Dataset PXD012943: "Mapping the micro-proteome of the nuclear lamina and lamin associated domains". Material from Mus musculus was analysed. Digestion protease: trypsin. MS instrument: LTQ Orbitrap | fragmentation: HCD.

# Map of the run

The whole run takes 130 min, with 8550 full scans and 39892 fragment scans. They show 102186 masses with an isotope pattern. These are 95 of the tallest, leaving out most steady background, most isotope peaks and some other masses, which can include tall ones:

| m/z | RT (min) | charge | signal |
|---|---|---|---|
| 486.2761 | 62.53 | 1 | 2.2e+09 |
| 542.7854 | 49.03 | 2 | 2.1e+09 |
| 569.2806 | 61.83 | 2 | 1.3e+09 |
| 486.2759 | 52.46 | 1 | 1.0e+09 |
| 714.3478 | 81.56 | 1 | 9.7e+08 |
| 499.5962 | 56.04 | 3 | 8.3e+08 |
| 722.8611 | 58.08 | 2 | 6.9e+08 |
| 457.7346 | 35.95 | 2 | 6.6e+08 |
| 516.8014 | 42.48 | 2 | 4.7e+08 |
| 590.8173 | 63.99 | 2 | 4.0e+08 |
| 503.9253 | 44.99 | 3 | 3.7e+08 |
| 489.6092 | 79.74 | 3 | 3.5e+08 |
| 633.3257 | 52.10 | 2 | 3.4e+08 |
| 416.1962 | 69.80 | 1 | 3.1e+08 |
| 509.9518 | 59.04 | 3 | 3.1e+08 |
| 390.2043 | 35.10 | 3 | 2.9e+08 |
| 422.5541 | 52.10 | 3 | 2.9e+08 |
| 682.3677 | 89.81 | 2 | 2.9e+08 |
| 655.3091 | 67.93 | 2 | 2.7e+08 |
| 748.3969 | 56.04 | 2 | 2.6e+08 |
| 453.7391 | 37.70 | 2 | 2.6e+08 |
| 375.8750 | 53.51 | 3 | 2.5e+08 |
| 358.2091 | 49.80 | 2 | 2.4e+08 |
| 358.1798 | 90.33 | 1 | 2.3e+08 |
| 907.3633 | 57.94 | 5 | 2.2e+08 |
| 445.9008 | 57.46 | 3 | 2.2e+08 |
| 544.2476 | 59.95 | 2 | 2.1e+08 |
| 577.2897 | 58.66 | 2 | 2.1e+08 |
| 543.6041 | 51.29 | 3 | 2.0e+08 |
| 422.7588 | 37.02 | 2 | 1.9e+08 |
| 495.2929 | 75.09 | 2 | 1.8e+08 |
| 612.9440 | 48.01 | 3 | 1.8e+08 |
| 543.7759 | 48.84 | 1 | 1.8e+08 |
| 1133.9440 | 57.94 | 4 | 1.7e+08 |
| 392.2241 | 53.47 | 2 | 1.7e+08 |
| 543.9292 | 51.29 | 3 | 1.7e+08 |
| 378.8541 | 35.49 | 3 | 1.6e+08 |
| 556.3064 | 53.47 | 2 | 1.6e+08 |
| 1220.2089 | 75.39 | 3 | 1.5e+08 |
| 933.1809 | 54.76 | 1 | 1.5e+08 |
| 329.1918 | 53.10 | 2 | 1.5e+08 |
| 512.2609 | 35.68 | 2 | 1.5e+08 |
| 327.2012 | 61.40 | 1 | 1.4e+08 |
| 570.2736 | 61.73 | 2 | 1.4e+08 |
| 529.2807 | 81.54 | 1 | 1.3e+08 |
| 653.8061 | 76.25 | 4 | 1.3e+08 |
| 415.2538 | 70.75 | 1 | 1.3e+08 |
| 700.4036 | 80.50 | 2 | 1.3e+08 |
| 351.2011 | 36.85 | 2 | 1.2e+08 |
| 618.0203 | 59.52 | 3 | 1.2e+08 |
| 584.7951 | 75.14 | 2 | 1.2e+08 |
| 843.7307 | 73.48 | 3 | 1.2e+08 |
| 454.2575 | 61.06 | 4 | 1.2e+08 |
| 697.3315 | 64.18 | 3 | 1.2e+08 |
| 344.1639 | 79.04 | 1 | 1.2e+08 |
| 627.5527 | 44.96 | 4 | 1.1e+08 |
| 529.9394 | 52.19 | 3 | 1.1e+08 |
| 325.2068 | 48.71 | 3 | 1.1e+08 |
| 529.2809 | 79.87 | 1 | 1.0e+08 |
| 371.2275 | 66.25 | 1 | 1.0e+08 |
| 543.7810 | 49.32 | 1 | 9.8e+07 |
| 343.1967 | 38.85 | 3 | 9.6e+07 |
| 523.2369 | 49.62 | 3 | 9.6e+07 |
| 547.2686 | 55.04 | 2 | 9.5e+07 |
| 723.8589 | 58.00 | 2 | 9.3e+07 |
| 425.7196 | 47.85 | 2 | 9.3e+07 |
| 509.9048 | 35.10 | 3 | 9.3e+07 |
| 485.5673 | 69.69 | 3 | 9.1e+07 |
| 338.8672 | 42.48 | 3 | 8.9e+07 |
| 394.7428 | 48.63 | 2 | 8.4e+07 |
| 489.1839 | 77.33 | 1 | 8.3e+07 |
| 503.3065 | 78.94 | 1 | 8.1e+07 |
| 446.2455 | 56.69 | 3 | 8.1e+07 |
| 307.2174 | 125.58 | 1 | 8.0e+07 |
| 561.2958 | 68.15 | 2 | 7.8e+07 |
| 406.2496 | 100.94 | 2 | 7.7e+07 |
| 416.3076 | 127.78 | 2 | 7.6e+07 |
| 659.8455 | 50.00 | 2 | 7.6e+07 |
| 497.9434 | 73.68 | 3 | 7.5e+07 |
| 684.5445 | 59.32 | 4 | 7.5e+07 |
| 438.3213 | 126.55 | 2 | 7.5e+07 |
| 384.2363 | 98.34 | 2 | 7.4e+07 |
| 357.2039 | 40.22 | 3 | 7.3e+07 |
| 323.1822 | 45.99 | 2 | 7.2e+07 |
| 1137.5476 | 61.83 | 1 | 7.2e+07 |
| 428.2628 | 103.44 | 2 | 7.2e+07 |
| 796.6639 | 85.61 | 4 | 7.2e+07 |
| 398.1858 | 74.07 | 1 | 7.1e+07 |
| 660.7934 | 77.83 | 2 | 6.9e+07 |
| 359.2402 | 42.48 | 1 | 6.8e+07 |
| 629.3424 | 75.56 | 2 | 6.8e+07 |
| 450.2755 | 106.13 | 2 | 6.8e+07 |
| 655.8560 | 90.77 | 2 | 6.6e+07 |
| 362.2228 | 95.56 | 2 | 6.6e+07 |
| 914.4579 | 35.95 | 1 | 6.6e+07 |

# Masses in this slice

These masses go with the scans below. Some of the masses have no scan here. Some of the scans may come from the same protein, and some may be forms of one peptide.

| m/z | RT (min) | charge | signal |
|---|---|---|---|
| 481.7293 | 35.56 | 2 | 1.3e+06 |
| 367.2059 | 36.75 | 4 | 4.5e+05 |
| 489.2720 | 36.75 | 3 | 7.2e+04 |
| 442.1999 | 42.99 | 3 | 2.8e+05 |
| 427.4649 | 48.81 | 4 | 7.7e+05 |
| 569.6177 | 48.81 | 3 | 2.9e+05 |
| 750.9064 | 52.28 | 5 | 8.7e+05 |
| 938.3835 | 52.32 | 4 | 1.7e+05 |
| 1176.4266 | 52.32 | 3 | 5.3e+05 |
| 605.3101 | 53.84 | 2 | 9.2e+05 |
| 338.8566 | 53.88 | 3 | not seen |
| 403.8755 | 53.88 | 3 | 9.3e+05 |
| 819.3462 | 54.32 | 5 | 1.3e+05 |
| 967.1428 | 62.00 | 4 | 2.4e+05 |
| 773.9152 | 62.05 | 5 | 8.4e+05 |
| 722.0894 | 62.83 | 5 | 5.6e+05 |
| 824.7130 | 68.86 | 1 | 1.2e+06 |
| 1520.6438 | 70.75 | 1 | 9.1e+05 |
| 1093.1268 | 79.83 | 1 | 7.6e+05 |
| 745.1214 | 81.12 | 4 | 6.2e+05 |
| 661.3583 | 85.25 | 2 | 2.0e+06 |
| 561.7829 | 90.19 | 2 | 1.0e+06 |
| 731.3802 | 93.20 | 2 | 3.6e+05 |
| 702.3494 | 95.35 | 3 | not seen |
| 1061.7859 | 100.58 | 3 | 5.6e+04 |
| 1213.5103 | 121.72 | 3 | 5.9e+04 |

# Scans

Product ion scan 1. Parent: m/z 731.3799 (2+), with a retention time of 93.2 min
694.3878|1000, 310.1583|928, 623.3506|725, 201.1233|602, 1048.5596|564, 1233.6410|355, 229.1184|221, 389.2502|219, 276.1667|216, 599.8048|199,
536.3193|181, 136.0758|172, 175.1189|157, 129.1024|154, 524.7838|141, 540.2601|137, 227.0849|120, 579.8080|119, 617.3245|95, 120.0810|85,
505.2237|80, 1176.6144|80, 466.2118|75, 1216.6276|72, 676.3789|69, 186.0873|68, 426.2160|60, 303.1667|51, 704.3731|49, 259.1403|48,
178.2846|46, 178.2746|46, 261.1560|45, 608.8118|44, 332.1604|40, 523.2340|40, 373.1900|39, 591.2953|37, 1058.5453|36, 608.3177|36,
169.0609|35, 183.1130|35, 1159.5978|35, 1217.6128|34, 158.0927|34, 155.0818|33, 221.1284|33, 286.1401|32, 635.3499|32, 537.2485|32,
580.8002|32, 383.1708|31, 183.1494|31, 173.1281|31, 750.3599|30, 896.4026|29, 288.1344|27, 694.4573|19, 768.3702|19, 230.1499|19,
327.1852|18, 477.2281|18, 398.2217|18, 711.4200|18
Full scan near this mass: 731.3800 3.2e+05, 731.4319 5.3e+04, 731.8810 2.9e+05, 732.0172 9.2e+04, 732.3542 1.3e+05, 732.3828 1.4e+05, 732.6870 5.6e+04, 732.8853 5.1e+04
Top hit: DLGQK(bio)ASFLTR
Certainty: 90%
Matched peaks:
y1 +R 175.1189
y2 +T 276.1667
y3 +L 389.2502
y4 +F 536.3193
y5 +S 623.3506
y6 +A 694.3878
y7 +K(bio) 1048.5596
y7²⁺ 524.7838
y8 +Q 1176.6144
y9 +G 1233.6410
y9²⁺ 617.3245
b2 +DL 229.1184
b3 +G 286.1401
b5 +QK(bio) 768.3702
y1-NH3 158.0927
y2-NH3 259.1403
y6-H2O 676.3789
y8-NH3 1159.5978
y8-H2O²⁺ 579.8080
y9-H2O²⁺ 608.3177
y9-NH3²⁺ 608.8118
b5-H2O 750.3599
a2 201.1233
internal GQ 186.0873
internal K(bio)A-CO 398.2217
internal K(bio)A 426.2160
internal GQK(bio) 540.2601
immonium F 120.0810

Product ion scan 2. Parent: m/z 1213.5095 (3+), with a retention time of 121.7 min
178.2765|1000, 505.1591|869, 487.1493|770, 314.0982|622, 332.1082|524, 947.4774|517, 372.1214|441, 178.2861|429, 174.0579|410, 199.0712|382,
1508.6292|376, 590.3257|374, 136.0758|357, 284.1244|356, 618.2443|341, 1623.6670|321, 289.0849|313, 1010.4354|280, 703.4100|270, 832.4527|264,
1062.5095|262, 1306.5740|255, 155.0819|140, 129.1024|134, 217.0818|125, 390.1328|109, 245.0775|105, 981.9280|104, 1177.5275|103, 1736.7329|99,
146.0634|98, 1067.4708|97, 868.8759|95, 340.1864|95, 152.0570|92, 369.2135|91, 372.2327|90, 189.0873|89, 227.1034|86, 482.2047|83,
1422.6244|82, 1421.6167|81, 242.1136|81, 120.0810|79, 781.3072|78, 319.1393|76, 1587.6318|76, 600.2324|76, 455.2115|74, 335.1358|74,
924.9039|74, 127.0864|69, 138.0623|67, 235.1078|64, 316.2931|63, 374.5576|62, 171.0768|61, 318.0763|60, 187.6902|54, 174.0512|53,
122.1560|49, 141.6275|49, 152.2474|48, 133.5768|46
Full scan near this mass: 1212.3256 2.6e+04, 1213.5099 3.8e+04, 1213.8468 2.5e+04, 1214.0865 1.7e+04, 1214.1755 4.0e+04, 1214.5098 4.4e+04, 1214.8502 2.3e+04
Top hit: (ac)-MDTDLYDEFGNYIGPELDSDEDDDELGRETK
Certainty: 99%
Matched peaks:
y5 590.3257
y6 +L 703.4100
y7 +E 832.4527
y8 +D 947.4774
y9 +D 1062.5095
y10 +D 1177.5275
y11 +E 1306.5740
y13 +SD 1508.6292
y14 +D 1623.6670
y15 +L 1736.7329
y15²⁺ 868.8759
y17²⁺ +PE 981.9280
y18²⁺ +G 1010.4354
b1 +(ac)-M 174.0579
b2 +D 289.0849
b3 +T 390.1328
b4 +D 505.1591
b5 +L 618.2443
b6 +Y 781.3072
y1-H2O 129.1024
b3-H2O 372.1214
b4-H2O 487.1493
b5-H2O 600.2324
a1 146.0634
internal GP-CO 127.0864
internal GP 155.0819
internal DT-CO 189.0873
internal DT-H2O 199.0712
internal DT 217.0818
internal PE 227.1034
internal DE 245.0775
internal GPE 284.1244
internal DTD-H2O 314.0982
internal FGN 319.1393
internal DTD 332.1082
internal GNY 335.1358
internal PEL 340.1864
internal PELD 455.2115
internal FGNY 482.2047
immonium F 120.0810
immonium Y 136.0758

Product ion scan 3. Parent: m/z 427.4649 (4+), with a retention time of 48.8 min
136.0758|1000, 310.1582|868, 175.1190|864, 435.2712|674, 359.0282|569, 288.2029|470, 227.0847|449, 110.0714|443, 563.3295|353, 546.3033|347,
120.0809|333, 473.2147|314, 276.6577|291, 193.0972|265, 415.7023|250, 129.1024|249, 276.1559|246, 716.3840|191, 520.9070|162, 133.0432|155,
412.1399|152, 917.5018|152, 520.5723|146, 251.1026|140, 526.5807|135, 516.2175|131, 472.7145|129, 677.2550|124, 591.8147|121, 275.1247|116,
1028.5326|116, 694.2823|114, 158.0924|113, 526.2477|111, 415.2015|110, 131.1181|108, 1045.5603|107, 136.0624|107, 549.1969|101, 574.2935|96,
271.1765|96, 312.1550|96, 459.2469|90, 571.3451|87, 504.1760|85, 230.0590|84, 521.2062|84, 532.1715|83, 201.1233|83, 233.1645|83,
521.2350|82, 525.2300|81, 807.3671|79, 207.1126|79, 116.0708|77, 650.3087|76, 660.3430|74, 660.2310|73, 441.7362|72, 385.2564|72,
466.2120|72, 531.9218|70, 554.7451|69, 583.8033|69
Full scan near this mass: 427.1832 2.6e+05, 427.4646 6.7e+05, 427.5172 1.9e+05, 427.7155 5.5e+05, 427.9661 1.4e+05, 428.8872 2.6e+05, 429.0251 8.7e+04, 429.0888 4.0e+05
Top hit: LC(cam)NHHQK(bio)QFIR
Certainty: 90%
Matched peaks:
y1 +R 175.1190
y2 +I 288.2029
y3 +F 435.2712
y4 +Q 563.3295
y5 +K(bio) 917.5018
y6 +Q 1045.5603
y7²⁺ +H 591.8147
y8²⁺ +H 660.3430
y10³⁺ +C(cam)N 531.9218
y1-NH3 158.0924
y2-NH3 271.1765
y4-NH3 546.3033
y6-NH3 1028.5326
internal C(cam)NH 412.1399
internal C(cam)NHH 549.1969
immonium H 110.0714
immonium F 120.0809
immonium C(cam) 133.0432

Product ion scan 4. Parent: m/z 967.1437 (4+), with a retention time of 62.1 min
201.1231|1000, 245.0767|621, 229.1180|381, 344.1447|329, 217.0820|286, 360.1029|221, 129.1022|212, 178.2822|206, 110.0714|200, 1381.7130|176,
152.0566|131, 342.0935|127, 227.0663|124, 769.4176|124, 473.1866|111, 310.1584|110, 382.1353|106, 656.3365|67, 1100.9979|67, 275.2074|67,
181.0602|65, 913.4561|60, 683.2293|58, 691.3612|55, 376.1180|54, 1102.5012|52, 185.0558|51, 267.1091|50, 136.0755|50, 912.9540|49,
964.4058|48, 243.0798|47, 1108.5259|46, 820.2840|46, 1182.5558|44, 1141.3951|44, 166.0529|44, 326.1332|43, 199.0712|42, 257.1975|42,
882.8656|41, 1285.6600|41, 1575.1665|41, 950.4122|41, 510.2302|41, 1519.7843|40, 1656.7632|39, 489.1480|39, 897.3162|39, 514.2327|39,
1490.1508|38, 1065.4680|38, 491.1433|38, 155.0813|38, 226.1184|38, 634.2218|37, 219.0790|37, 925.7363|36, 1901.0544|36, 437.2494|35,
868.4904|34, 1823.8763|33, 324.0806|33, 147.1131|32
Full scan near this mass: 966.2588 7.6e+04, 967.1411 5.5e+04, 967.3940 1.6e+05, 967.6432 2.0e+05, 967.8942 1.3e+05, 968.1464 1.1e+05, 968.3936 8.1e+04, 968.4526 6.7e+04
Top hit: DLDEMDEDEDEDDVGEHEDDHPGMEVVLHEDKK
Certainty: 90%
Matched peaks:
y1 +K 147.1131
y2 +K 275.2074
y5 +HED 656.3365
y6 +L 769.4176
y7 +V 868.4904
y12 1381.7130
y12²⁺ 691.3612
y19²⁺ 1100.9979
b2 +DL 229.1180
b3 +D 344.1447
b4 +E 473.1866
y1-H2O 129.1022
y2-H2O 257.1975
b3-H2O 326.1332
a2 201.1231
internal PG 155.0813
internal DE-CO 217.0820
internal DE-H2O 227.0663
internal DE 245.0767
internal EH 267.1091
internal DED-H2O 342.0935
internal DED 360.1029
internal DEM 376.1180
internal HED 382.1353
internal DEDE 489.1480
internal DEMD 491.1433
internal HEDK 510.2302
internal PGMEV 514.2327
immonium H 110.0714

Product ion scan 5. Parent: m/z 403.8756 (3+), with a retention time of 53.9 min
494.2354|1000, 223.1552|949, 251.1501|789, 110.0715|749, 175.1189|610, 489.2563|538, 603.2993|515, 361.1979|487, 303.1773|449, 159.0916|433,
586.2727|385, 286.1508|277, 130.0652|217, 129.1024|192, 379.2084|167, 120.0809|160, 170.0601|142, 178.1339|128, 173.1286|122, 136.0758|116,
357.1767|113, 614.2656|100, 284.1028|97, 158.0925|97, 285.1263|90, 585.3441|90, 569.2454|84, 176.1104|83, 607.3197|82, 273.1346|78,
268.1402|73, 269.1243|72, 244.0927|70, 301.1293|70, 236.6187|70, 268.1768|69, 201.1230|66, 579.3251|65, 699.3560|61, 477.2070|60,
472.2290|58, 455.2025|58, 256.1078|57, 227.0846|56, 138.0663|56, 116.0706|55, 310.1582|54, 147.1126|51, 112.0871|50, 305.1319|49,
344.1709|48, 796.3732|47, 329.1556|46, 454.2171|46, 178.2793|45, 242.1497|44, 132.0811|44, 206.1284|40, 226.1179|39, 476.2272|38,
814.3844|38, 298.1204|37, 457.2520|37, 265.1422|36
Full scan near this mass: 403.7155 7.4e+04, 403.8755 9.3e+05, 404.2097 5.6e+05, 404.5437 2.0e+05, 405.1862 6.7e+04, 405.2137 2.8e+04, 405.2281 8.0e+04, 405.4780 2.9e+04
Top hit: HIQDLNWQR
Certainty: 99%
Matched peaks:
y1 +R 175.1189
y2 +Q 303.1773
y3 +W 489.2563
y4 +N 603.2993
b2 +HI 251.1501
b3 +Q 379.2084
b4 +D 494.2354
b5 +L 607.3197
y1-NH3 158.0925
y2-NH3 286.1508
y3-NH3 472.2290
y3-NH3²⁺ 236.6187
y4-NH3 586.2727
y5-NH3 699.3560
y6-NH3 814.3844
b3-H2O 361.1979
b4-H2O 476.2272
b4-NH3 477.2070
a2 223.1552
a5 579.3251
internal IQ 242.1497
internal QD 244.0927
internal NW-CO 273.1346
internal NW 301.1293
internal IQD 357.1767
immonium H 110.0715
immonium R-NH3 112.0871
immonium W 159.0916

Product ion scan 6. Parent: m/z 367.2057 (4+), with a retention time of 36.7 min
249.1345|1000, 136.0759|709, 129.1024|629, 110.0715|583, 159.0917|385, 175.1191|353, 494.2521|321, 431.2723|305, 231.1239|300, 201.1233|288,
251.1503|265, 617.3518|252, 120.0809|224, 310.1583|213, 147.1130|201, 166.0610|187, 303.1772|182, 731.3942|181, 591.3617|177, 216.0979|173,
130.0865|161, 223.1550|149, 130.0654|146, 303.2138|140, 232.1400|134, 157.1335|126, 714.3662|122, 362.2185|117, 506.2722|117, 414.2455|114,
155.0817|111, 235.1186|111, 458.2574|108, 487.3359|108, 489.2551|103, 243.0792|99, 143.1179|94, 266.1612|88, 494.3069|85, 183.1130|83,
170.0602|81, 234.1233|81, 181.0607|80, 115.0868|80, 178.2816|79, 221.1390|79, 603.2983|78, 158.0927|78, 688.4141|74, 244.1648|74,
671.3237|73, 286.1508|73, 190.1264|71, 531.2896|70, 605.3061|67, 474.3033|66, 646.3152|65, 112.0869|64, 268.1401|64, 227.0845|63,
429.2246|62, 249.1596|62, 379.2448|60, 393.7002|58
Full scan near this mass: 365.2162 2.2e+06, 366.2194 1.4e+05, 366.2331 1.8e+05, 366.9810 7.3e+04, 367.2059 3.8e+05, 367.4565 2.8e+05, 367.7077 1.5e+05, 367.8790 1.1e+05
Top hit: KHIQDLNWQRK
Certainty: 99%
Matched peaks:
y1 +K 147.1130
y2 +R 303.2138
y3 +Q 431.2723
y4 +W 617.3518
y5 +N 731.3942
b2 +KH 266.1612
b3 +I 379.2448
b3²⁺ 190.1264
y1-H2O 129.1024
y1-NH3 130.0865
y3-NH3 414.2455
y5-NH3 714.3662
b2-NH3 249.1345
b3-NH3 362.2185
b5-NH3 605.3061
immonium H 110.0715
immonium R-NH3 112.0869
immonium W 159.0917

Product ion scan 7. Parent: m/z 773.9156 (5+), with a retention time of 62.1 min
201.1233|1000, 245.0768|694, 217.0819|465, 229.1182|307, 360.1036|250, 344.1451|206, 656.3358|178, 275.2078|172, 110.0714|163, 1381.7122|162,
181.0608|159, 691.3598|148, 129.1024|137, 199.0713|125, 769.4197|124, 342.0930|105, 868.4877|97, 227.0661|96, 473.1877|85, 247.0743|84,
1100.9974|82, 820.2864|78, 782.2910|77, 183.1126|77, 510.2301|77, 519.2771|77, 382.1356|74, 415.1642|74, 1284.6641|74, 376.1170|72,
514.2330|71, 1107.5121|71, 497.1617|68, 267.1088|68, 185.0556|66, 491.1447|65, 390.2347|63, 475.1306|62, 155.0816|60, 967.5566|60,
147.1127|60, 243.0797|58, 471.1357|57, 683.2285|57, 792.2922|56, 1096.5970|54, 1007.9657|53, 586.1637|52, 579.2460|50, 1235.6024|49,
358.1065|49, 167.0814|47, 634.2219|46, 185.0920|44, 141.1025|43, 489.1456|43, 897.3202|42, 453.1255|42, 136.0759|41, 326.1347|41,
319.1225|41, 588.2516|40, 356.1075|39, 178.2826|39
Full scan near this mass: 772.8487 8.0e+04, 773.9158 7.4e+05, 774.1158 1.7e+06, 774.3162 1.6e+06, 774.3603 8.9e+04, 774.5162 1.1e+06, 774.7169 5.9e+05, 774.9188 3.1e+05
Same neutral mass as scan 4, at another charge and at about the same time. Recurring here: scan 4's y1, y2, y5, y6, y7, y12, y12²⁺ and y19²⁺.
Top hit: DLDEMDEDEDEDDVGEHEDDHPGMEVVLHEDKK
Certainty: 99%
Matched peaks:
y1 +K 147.1127
y2 +K 275.2078
y3 +D 390.2347
y4 +E 519.2771
y5 +H 656.3358
y6 +L 769.4197
y7 +V 868.4877
y8 +V 967.5566
y9 +E 1096.5970
y11 +GM 1284.6641
y12 +P 1381.7122
y12²⁺ 691.3598
y17²⁺ 1007.9657
y19²⁺ +GE 1100.9974
b2 +DL 229.1182
b3 +D 344.1451
b4 +E 473.1877
y1-H2O 129.1024
b3-H2O 326.1347
a2 201.1233
internal PG 155.0816
internal DE-CO 217.0819
internal DE-H2O 227.0661
internal DE 245.0768
internal MD 247.0743
internal EH 267.1088
internal DED-H2O 342.0930
internal DEM-H2O 358.1065
internal DED 360.1036
internal DEM 376.1170
internal HED 382.1356
internal PGME 415.1642
internal DEDD 475.1306
internal DEDE 489.1456
internal DEMD 491.1447
internal HEDD 497.1617
internal HEDK 510.2301
internal PGMEV 514.2330
immonium H 110.0714

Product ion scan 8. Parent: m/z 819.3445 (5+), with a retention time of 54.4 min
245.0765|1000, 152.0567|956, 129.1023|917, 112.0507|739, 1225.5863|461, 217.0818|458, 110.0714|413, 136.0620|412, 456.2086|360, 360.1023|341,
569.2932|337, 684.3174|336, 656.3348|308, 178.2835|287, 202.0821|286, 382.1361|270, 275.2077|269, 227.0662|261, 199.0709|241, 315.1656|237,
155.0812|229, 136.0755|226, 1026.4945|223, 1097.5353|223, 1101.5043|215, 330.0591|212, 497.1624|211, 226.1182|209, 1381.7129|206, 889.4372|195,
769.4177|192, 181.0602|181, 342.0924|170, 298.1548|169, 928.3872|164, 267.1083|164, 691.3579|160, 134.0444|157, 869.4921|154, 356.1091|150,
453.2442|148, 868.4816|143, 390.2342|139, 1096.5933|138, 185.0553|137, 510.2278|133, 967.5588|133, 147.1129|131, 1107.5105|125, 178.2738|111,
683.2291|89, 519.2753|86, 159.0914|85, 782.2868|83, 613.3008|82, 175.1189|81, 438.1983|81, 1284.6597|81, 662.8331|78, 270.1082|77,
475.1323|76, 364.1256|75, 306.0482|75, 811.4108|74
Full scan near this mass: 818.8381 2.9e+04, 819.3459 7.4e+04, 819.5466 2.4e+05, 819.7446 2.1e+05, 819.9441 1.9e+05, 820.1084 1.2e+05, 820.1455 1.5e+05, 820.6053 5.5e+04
Top hit: ETKDLDEDEDEDEDDVGEHEDDHPGMEVVLHEDKK
Certainty: 90%
Matched peaks:
y1 +K 147.1129
y2 +K 275.2077
y3 +D 390.2342
y4 +E 519.2753
y5 +H 656.3348
y6 +L 769.4177
y7 +V 868.4816
y8 +V 967.5588
y9 +E 1096.5933
y11 +GM 1284.6597
y12 +P 1381.7129
y12²⁺ 691.3579
b13²⁺ 782.2868
y1-H2O 129.1023
b4-H2O 456.2086
b5-H2O 569.2932
b6-H2O 684.3174
b8-H2O 928.3872
internal DED-H2O 342.0924
internal DED 360.1023
internal HED-H2O 364.1256
internal HED 382.1361
internal DEDD 475.1323
internal HEDD 497.1624
internal HEDK 510.2278
internal PGMEVV 613.3008
immonium H 110.0714
y7 iso1 869.4921

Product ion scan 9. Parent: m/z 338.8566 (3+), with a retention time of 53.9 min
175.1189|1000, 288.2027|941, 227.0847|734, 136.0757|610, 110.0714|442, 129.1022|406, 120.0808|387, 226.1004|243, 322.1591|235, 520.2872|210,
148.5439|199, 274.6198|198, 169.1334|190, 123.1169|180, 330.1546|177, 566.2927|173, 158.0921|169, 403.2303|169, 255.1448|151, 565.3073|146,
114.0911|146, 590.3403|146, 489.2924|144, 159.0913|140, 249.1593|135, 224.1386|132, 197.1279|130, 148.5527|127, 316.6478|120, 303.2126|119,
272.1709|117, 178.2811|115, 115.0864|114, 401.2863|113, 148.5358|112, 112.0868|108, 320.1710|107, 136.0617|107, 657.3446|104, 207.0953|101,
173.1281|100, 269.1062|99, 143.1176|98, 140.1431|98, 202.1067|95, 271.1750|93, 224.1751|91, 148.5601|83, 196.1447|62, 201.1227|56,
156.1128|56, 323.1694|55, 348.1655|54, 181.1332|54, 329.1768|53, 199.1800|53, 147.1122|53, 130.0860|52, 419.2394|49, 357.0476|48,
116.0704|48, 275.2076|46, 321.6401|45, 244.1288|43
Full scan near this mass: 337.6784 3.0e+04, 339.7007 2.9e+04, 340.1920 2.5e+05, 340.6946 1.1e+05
Top hit: ILMHTFPR
Certainty: 99%
Matched peaks:
y1 +R 175.1189
y2 +P 272.1709
y3 +F 419.2394
y4 +T 520.2872
y5 +H 657.3446
y5²⁺ 329.1768
y1-NH3 158.0921
y2-NH3 255.1448
y5-H2O²⁺ 320.1710
a2 199.1800
immonium H 110.0714
immonium R-NH3 112.0868
immonium F 120.0808

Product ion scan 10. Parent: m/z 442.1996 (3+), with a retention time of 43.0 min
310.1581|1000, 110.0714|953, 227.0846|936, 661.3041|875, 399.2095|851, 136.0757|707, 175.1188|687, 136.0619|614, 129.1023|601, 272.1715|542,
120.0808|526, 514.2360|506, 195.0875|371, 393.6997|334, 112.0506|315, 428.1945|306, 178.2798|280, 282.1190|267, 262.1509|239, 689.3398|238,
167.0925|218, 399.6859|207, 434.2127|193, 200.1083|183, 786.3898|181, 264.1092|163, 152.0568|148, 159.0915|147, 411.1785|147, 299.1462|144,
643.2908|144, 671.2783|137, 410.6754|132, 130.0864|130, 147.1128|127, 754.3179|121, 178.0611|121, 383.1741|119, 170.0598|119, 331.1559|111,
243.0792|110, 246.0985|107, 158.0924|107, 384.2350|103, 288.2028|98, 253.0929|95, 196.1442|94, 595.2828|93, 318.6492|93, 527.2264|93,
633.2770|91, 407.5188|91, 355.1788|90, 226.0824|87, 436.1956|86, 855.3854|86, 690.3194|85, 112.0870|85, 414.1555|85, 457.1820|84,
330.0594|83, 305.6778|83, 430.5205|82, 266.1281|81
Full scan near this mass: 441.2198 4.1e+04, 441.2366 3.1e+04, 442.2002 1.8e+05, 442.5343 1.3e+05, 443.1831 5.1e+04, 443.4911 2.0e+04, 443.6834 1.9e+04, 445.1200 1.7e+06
Top hit: DK(bio)GHFDHSR
Certainty: 90%
Matched peaks:
y1 +R 175.1188
y2 +S 262.1509
y3 +H 399.2095
y3²⁺ 200.1083
y4 +D 514.2360
y5 +F 661.3041
y5²⁺ 331.1559
y6²⁺ +H 399.6859
y7 +G 855.3854
y7²⁺ 428.1945
b3 +DK(bio)G 527.2264
y1-NH3 158.0924
y5-H2O 643.2908
precursor-H2O³⁺ 436.1956
internal GHFD 457.1820
immonium H 110.0714
immonium R-NH3 112.0870
immonium F 120.0808

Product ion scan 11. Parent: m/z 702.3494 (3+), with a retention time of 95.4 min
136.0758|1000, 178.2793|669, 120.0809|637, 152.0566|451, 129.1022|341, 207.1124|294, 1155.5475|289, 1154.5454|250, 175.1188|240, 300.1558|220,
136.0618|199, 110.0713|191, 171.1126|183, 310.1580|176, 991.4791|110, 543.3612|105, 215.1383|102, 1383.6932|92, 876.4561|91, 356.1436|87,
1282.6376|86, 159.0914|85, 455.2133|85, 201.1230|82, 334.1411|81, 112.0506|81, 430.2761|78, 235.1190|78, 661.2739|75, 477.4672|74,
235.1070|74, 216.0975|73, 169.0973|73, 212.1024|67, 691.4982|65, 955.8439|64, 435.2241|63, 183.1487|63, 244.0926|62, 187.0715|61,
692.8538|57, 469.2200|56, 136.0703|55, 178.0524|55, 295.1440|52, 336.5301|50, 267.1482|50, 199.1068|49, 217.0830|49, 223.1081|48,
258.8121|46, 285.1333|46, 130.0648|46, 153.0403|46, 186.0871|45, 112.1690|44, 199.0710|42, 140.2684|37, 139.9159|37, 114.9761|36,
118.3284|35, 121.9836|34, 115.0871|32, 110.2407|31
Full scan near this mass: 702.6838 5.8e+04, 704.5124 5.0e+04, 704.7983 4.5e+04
Top hit: LGEFFQTKYDW(diox)DLLAAR
Certainty: 90%
Matched peaks:
y1 +R 175.1188
y4 +LAA 430.2761
y5 +L 543.3612
y7 +W(diox)D 876.4561
y8 +D 991.4791
y9 +Y 1154.5454
y10 +K 1282.6376
y11 +T 1383.6932
b2 +LG 171.1126
b3 +E 300.1558
internal GEF 334.1411
immonium F 120.0809
immonium Y 136.0758
immonium W 159.0914
y9 iso1 1155.5475

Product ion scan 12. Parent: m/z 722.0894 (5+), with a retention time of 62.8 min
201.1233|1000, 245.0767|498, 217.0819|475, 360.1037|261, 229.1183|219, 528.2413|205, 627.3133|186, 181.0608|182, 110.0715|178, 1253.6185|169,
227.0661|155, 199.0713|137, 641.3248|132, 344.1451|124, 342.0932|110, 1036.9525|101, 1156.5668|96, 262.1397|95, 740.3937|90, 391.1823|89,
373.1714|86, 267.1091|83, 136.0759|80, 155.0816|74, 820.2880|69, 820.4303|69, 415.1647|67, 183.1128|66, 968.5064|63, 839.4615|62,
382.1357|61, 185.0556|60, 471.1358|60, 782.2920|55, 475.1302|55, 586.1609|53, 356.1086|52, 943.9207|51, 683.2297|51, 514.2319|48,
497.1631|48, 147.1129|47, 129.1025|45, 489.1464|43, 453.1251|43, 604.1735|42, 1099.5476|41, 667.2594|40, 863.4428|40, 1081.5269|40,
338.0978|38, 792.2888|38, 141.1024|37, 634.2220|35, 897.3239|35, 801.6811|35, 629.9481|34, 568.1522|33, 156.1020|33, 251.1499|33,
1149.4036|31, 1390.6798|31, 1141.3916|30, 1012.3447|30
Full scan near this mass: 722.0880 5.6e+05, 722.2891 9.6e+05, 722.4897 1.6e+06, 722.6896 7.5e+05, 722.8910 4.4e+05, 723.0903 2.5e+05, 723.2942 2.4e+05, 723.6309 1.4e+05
Top hit: DLDEDEDEDEDDVGEHEDDHPGMEVVLHEDK
Certainty: 99%
Matched peaks:
y1 +K 147.1129
y2 +D 262.1397
y3 +E 391.1823
y4 +H 528.2413
y5 +L 641.3248
y6 +V 740.3937
y7 +V 839.4615
y8 +E 968.5064
y9 +M 1099.5476
y10 +G 1156.5668
y11 +P 1253.6185
y11²⁺ 627.3133
y12 +H 1390.6798
y16²⁺ 943.9207
y18²⁺ +GE 1036.9525
b2 +DL 229.1183
b3 +D 344.1451
y1-H2O 129.1025
y3-H2O 373.1714
y9-H2O 1081.5269
a2 201.1233
internal PG 155.0816
internal DE-CO 217.0819
internal DE-H2O 227.0661
internal DE 245.0767
internal LH 251.1499
internal EH 267.1091
internal DED-H2O 342.0932
internal DED 360.1037
internal HED 382.1357
internal PGME 415.1647
internal DEDD 475.1302
internal DEDE 489.1464
internal HEDD 497.1631
internal PGMEV 514.2319
immonium H 110.0715

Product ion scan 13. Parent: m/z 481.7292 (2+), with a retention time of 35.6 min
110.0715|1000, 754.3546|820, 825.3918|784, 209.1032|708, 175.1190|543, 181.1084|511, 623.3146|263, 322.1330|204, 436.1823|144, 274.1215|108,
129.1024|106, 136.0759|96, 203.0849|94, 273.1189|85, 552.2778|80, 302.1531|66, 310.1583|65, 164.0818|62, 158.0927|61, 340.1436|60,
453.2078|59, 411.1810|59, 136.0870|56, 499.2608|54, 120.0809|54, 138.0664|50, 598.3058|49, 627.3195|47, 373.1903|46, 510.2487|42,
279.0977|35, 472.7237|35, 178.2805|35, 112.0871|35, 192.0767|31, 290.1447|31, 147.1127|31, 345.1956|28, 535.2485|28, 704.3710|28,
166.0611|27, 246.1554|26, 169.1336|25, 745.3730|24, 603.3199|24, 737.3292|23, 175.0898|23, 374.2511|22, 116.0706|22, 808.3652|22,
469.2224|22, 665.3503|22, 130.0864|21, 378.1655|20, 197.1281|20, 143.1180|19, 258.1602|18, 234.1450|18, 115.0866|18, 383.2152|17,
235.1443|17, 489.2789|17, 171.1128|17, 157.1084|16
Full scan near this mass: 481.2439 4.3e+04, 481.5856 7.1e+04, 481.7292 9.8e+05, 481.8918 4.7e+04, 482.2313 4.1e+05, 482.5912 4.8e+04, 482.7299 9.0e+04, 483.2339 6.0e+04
Top hit: HAMAVYDR
Certainty: 99%
Matched peaks:
y1 +R 175.1190
y2 +D 290.1447
y3 +Y 453.2078
y4 +V 552.2778
y5 +A 623.3146
y6 +M 754.3546
y7 +A 825.3918
b2 +HA 209.1032
b3 +M 340.1436
b4 +A 411.1810
b5 +V 510.2487
y1-H2O 157.1084
y1-NH3 158.0927
y2-NH3 273.1189
y3-NH3 436.1823
y4-NH3 535.2485
y6-NH3 737.3292
y7-NH3 808.3652
b3-H2O 322.1330
a2 181.1084
precursor-H2O²⁺ 472.7237
internal AV-CO 143.1180
internal AV 171.1128
internal AM-CO 175.0898
internal AM 203.0849
internal AMA 274.1215
internal YD 279.0977
internal MAV 302.1531
internal AMAV 373.1903
internal VYD 378.1655
immonium H 110.0715
immonium R-NH3 112.0871
immonium Y 136.0759
Probably mixed in: RQVDQLTNDKAR, charge 3, m/z 481.93; its peaks: y2 246.1554, y3 374.2511, y4 489.2789, b4 499.2608, y5 603.3199, b5 627.3195, y6 704.3710

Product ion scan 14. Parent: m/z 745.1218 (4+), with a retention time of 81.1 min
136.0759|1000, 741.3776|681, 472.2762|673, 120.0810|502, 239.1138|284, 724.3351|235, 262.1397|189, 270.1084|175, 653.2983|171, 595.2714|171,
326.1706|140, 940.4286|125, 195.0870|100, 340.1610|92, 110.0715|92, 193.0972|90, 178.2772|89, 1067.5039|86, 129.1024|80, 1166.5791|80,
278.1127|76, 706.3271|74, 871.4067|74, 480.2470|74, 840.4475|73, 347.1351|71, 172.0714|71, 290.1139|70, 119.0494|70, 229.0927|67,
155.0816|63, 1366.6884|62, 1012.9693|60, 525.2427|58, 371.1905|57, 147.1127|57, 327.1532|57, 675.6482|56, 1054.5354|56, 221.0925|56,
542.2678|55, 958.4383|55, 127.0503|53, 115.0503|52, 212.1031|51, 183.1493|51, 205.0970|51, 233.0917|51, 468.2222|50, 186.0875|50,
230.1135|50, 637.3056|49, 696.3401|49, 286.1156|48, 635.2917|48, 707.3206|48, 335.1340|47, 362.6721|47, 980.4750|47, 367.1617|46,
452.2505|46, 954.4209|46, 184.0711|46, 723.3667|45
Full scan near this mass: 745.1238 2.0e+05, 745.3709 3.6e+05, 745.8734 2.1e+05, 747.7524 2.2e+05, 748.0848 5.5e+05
Top hit: THTQGQAFSLSVFHHW(diox)QIVPGDPLDK
Certainty: 80%
Matched peaks:
y1 +K 147.1127
y2 +D 262.1397
y4 +PL 472.2762
y7 +PGD 741.3776
y7²⁺ 371.1905
y8 +V 840.4475
b2 +TH 239.1138
b3 +T 340.1610
b4 +Q 468.2222
b5 +G 525.2427
b6 +Q 653.2983
b6²⁺ 327.1532
b7 +A 724.3351
b7²⁺ 362.6721
b8 +F 871.4067
b9 +S 958.4383
b17²⁺ 1012.9693
b17³⁺ 675.6482
y1-H2O 129.1024
y7-H2O 723.3667
b6-H2O 635.2917
b7-H2O 706.3271
b9-H2O 940.4286
a7 696.3401
internal PG 155.0816
internal QG 186.0875
internal TQ-H2O 212.1031
internal TQ 230.1135
internal PGD 270.1084
internal DPL 326.1706
internal W(diox)Q 347.1351
internal PGDP 367.1617
internal PGDPL 480.2470
internal PGDPLD 595.2714
immonium H 110.0715
immonium F 120.0810

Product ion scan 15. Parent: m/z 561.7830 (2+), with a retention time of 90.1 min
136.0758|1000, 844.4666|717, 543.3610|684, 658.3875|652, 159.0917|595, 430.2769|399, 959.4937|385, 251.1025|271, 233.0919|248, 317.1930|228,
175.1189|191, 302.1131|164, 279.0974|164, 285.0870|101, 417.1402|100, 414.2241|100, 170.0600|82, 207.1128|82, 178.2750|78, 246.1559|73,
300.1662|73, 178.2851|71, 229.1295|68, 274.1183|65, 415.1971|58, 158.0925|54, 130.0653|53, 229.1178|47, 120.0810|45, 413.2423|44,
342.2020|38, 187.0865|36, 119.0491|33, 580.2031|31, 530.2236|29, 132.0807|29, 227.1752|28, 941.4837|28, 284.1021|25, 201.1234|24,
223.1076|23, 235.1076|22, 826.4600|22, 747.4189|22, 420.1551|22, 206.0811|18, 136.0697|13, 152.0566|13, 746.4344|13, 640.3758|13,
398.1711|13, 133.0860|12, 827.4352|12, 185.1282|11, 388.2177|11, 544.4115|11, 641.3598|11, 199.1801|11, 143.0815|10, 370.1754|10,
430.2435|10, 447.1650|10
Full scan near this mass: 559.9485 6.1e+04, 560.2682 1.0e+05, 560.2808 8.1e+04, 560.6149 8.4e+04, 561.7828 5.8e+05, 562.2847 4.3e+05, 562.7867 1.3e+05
Against scan 11, this peptide measures about 982.47 Da lighter. Shared peaks include scan 11's y1, y4 and y5.
Top hit: YDWDLLAAR
Certainty: 99%
Matched peaks:
y1 +R 175.1189
y2 +A 246.1559
y3 +A 317.1930
y4 +L 430.2769
y5 +L 543.3610
y6 +D 658.3875
y7 +W 844.4666
y8 +D 959.4937
b2 +YD 279.0974
b4 +WD 580.2031
y1-NH3 158.0925
y2-NH3 229.1295
y3-NH3 300.1662
y6-H2O 640.3758
y6-NH3 641.3598
y7-H2O 826.4600
y7-NH3 827.4352
y7-NH3²⁺ 414.2241
y8-H2O 941.4837
b3-H2O 447.1650
a2 251.1025
internal AA 143.0815
internal LA 185.1282
internal LL-CO 199.1801
internal DL-CO 201.1234
internal LL 227.1752
internal DL 229.1178
internal DW-CO 274.1183
internal DW 302.1131
internal DLL 342.2020
internal DLLA 413.2423
internal WDL 415.1971
internal DWD 417.1402
internal DWDL 530.2236
immonium Y 136.0758
immonium W 159.0917

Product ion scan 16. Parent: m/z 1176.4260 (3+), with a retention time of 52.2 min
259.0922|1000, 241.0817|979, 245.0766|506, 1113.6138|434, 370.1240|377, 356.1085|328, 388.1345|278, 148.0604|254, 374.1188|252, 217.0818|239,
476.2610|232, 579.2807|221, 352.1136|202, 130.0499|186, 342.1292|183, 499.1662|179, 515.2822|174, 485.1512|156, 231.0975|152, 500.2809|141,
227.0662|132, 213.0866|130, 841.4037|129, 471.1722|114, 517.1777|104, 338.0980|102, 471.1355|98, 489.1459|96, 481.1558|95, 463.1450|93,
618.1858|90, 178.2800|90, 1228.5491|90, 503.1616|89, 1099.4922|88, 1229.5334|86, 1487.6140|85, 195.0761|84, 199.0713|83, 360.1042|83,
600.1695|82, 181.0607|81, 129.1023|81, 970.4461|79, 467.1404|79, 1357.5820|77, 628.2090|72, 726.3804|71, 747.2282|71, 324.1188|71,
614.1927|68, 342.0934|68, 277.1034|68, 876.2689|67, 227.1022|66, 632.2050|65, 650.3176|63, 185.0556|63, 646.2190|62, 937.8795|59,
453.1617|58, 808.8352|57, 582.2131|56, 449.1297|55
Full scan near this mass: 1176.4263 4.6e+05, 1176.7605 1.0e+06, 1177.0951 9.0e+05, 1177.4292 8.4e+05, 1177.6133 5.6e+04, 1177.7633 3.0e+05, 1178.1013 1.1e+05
Top hit: KKNEPEDEEEEEEEEEEEDDEEEEEDEE
Certainty: 90%
Matched peaks:
y1 +E 148.0604
y2 +E 277.1034
b2²⁺ +KK 129.1023
b4 +NE 500.2809
b6 +PE 726.3804
b7 +D 841.4037
b8 +E 970.4461
b9 +E 1099.4922
b10 +E 1228.5491
b11 +E 1357.5820
y1-H2O 130.0499
y2-H2O 259.0922
y3-H2O 374.1188
y4-H2O 503.1616
y5-H2O 632.2050
internal PED-H2O 324.1188
internal EDD-H2O 342.0934
internal PED 342.1292
internal EDD 360.1042
internal EEE-H2O 370.1240
internal EEE 388.1345
internal EPED 471.1722
internal EEDD 489.1459
internal EEEE 517.1777

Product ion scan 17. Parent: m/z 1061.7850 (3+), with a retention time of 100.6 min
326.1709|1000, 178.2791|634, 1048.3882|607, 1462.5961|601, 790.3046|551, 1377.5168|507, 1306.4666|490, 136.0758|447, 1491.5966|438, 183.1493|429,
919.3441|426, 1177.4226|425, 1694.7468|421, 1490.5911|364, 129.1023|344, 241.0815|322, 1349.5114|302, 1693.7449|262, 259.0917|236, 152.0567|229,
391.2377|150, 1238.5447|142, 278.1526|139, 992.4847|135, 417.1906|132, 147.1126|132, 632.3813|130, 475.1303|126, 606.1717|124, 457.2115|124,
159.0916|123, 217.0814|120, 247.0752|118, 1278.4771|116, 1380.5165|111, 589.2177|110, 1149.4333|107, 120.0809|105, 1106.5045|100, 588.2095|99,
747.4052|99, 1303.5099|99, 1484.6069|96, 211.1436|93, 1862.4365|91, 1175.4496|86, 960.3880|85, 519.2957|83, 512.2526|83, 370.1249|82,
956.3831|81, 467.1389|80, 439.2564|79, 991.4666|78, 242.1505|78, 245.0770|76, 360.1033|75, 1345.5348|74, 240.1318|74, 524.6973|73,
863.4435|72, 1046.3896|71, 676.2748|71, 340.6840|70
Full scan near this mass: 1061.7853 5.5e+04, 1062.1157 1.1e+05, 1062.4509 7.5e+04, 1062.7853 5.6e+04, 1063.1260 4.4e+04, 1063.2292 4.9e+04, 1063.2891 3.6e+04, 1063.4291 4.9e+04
Top hit: MEREEDEEEEALPLDMMDEDDLQLMK
Certainty: 99%
Matched peaks:
y1 +K 147.1126
y2 +M 278.1526
y3 +L 391.2377
y4 +Q 519.2957
y5 +L 632.3813
y6 +D 747.4052
y8 +ED 991.4666
y9 +D 1106.5045
y14 1693.7449
b3 +MER 417.1906
b6 +EED 790.3046
b7 +E 919.3441
b8 +E 1048.3882
b8²⁺ 524.6973
b9 +E 1177.4226
b9²⁺ 589.2177
b10 +E 1306.4666
b11 +A 1377.5168
b12 +L 1490.5911
y1-H2O 129.1023
y11-NH3²⁺ 676.2748
a9 1149.4333
a10 1278.4771
a11 1349.5114
a12 1462.5961
internal PLD 326.1709
internal DED 360.1033
internal LPLD 439.2564
internal PLDM 457.2115
internal DEDD 475.1303
b12 iso1 1491.5966
y14 iso1 1694.7468

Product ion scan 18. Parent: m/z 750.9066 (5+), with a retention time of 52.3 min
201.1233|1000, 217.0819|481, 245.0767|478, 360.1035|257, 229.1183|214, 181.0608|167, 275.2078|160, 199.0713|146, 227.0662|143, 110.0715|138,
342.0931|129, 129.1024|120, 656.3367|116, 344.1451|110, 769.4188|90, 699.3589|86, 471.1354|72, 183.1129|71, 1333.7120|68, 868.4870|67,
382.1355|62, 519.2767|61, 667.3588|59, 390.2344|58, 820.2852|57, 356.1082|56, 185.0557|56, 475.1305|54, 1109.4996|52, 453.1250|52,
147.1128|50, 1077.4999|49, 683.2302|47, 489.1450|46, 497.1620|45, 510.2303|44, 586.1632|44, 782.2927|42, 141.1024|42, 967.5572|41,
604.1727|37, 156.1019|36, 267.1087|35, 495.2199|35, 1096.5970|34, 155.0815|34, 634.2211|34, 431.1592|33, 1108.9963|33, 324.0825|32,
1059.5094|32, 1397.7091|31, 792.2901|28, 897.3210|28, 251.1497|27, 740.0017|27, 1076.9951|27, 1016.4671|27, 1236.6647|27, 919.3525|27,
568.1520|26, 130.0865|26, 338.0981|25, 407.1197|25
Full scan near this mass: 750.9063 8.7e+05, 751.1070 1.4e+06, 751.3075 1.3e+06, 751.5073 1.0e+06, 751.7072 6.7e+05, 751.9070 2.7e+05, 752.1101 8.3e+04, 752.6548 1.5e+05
Compared with scan 12, the neutral mass is about 144.09 Da heavier. The peaks in common include scan 12's b2, b3 and y1. Moved by the same mass, divided by the ion's charge: scan 12's y11 to 1397.7091 (y12 here), y11²⁺ to 699.3589 (y12²⁺ here), y18²⁺ to 1108.9963 (y19²⁺ here).
Top hit: DLDEDEDEDEDDVGEHEDDHPGM(ox)EVVLHEDKK
Certainty: 85%
Matched peaks:
y1 +K 147.1128
y2 +K 275.2078
y3 +D 390.2344
y4 +E 519.2767
y5 +H 656.3367
y6 +L 769.4188
y7 +V 868.4870
y8 +V 967.5572
y9 +E 1096.5970
y12 +PGM(ox) 1397.7091
y12²⁺ 699.3589
y19²⁺ 1108.9963
b2 +DL 229.1183
b3 +D 344.1451
y1-H2O 129.1024
y1-NH3 130.0865
y11-CH4SO 1236.6647
y12-CH4SO 1333.7120
y12-CH4SO²⁺ 667.3588
y19-CH4SO²⁺ 1076.9951
a2 201.1233
internal DED-H2O 342.0931
internal DED 360.1035
internal HED 382.1355
internal PGM(ox)E 431.1592
internal DEDD 475.1305
internal DEDE 489.1450
internal LHED 495.2199
internal HEDD 497.1620
internal HEDK 510.2303
immonium H 110.0715
y19-CH4SO²⁺ iso1 1077.4999
y19²⁺ iso1 1109.4996

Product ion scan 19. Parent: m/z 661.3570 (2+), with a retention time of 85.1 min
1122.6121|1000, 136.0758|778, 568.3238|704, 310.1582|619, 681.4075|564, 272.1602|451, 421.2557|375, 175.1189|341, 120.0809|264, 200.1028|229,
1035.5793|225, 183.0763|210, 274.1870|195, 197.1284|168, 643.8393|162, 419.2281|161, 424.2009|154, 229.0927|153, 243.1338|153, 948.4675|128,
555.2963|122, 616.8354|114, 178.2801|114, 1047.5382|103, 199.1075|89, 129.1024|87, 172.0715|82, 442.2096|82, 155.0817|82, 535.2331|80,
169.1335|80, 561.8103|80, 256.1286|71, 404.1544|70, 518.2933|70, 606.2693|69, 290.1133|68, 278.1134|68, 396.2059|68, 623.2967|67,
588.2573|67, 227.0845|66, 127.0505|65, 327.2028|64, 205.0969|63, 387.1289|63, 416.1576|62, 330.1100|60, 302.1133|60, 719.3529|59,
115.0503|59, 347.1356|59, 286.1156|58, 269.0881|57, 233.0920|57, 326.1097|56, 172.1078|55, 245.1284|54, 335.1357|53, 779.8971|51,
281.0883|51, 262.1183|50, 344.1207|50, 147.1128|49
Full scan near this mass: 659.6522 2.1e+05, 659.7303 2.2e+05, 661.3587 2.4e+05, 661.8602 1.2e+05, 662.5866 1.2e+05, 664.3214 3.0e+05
Top hit: AQSK(bio)IFFVR
Certainty: 90%
Matched peaks:
y1 +R 175.1189
y2 +V 274.1870
y3 +F 421.2557
y4 +F 568.3238
y5 +I 681.4075
y6 +K(bio) 1035.5793
y6²⁺ 518.2933
y7 +S 1122.6121
y7²⁺ 561.8103
b2 +AQ 200.1028
y8-H2O²⁺ 616.8354
b2-NH3 183.0763
b4-H2O 623.2967
a2 172.1078
internal SK(bio)-H2O 424.2009
internal SK(bio) 442.2096
internal SK(bio)I 555.2963
immonium F 120.0809

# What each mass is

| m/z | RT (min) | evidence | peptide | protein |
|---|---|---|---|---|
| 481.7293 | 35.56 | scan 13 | HAMAVYDR | Xab2 |
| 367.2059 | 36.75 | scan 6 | KHIQDLNWQRK | Bcas2 |
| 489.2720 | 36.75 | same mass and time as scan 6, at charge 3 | KHIQDLNWQRK | Bcas2 |
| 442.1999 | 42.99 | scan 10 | DK(bio)GHFDHSR | Lcor |
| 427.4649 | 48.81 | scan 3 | LC(cam)NHHQK(bio)QFIR | Lcor |
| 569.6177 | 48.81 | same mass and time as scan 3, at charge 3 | LC(cam)NHHQK(bio)QFIR | Lcor |
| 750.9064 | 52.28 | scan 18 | DLDEDEDEDEDDVGEHEDDHPGM(ox)EVVLHEDKK | Eftud2 |
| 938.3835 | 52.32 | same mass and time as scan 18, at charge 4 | DLDEDEDEDEDDVGEHEDDHPGM(ox)EVVLHEDKK | Eftud2 |
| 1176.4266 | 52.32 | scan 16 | KKNEPEDEEEEEEEEEEEDDEEEEEDEE | Hmgb2 |
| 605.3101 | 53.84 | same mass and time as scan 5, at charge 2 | HIQDLNWQR | Bcas2 |
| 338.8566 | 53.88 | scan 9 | ILMHTFPR | Noc3l |
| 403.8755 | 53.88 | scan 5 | HIQDLNWQR | Bcas2 |
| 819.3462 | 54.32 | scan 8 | ETKDLDEDEDEDEDDVGEHEDDHPGMEVVLHEDKK | Eftud2 |
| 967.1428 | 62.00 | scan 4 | DLDEMDEDEDEDDVGEHEDDHPGMEVVLHEDKK | a variant or close relative of Eftud2 |
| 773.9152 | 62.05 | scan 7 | DLDEMDEDEDEDDVGEHEDDHPGMEVVLHEDKK | a variant or close relative of Eftud2 |
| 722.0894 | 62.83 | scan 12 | DLDEDEDEDEDDVGEHEDDHPGMEVVLHEDK | Eftud2 |
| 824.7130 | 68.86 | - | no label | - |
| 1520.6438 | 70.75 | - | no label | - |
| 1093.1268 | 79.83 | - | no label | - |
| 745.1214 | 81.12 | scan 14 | THTQGQAFSLSVFHHW(diox)QIVPGDPLDK (uncertain) | Eftud2, if the peptide is right |
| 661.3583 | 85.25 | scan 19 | AQSK(bio)IFFVR | Xab2 |
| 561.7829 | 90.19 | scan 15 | YDWDLLAAR | Eftud2 |
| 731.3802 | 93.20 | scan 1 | DLGQK(bio)ASFLTR | Noc3l |
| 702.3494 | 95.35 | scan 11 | LGEFFQTKYDW(diox)DLLAAR | Eftud2 |
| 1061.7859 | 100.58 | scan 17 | MEREEDEEEEALPLDMMDEDDLQLMK | Noc3l |
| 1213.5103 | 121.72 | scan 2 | (ac)-MDTDLYDEFGNYIGPELDSDEDDDELGRETK | Eftud2 |

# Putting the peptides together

- Scans 1, 9 and 17: 3 peptides of Nucleolar complex protein 3 homolog (Noc3l, Q8VI84). These scans cover residues 76-112 and 650-657 of its 807 residues.
- Scans 2, 4, 7, 8, 11, 12, 15 and 18: 7 peptides of 116 kDa U5 small nuclear ribonucleoprotein component (Eftud2, O08810) or of its close relatives. Scan 14 may belong here too.
- Scans 3 and 10: 2 peptides of Ligand dependent nuclear receptor corepressor (Lcor, A0A571BF12). These scans cover residues 137-147 and 410-418 of its 1696 residues.
- Scans 5 and 6: 2 peptides of Pre-mRNA-splicing factor SPF27 (Bcas2, Q9D287). These scans cover residues 158-168 of its 225 residues.
- Scans 13 and 19: 2 peptides of Pre-mRNA-splicing factor SYF1 (Xab2, Q9DCD2). These scans cover residues 611-618 and 791-799 of its 855 residues.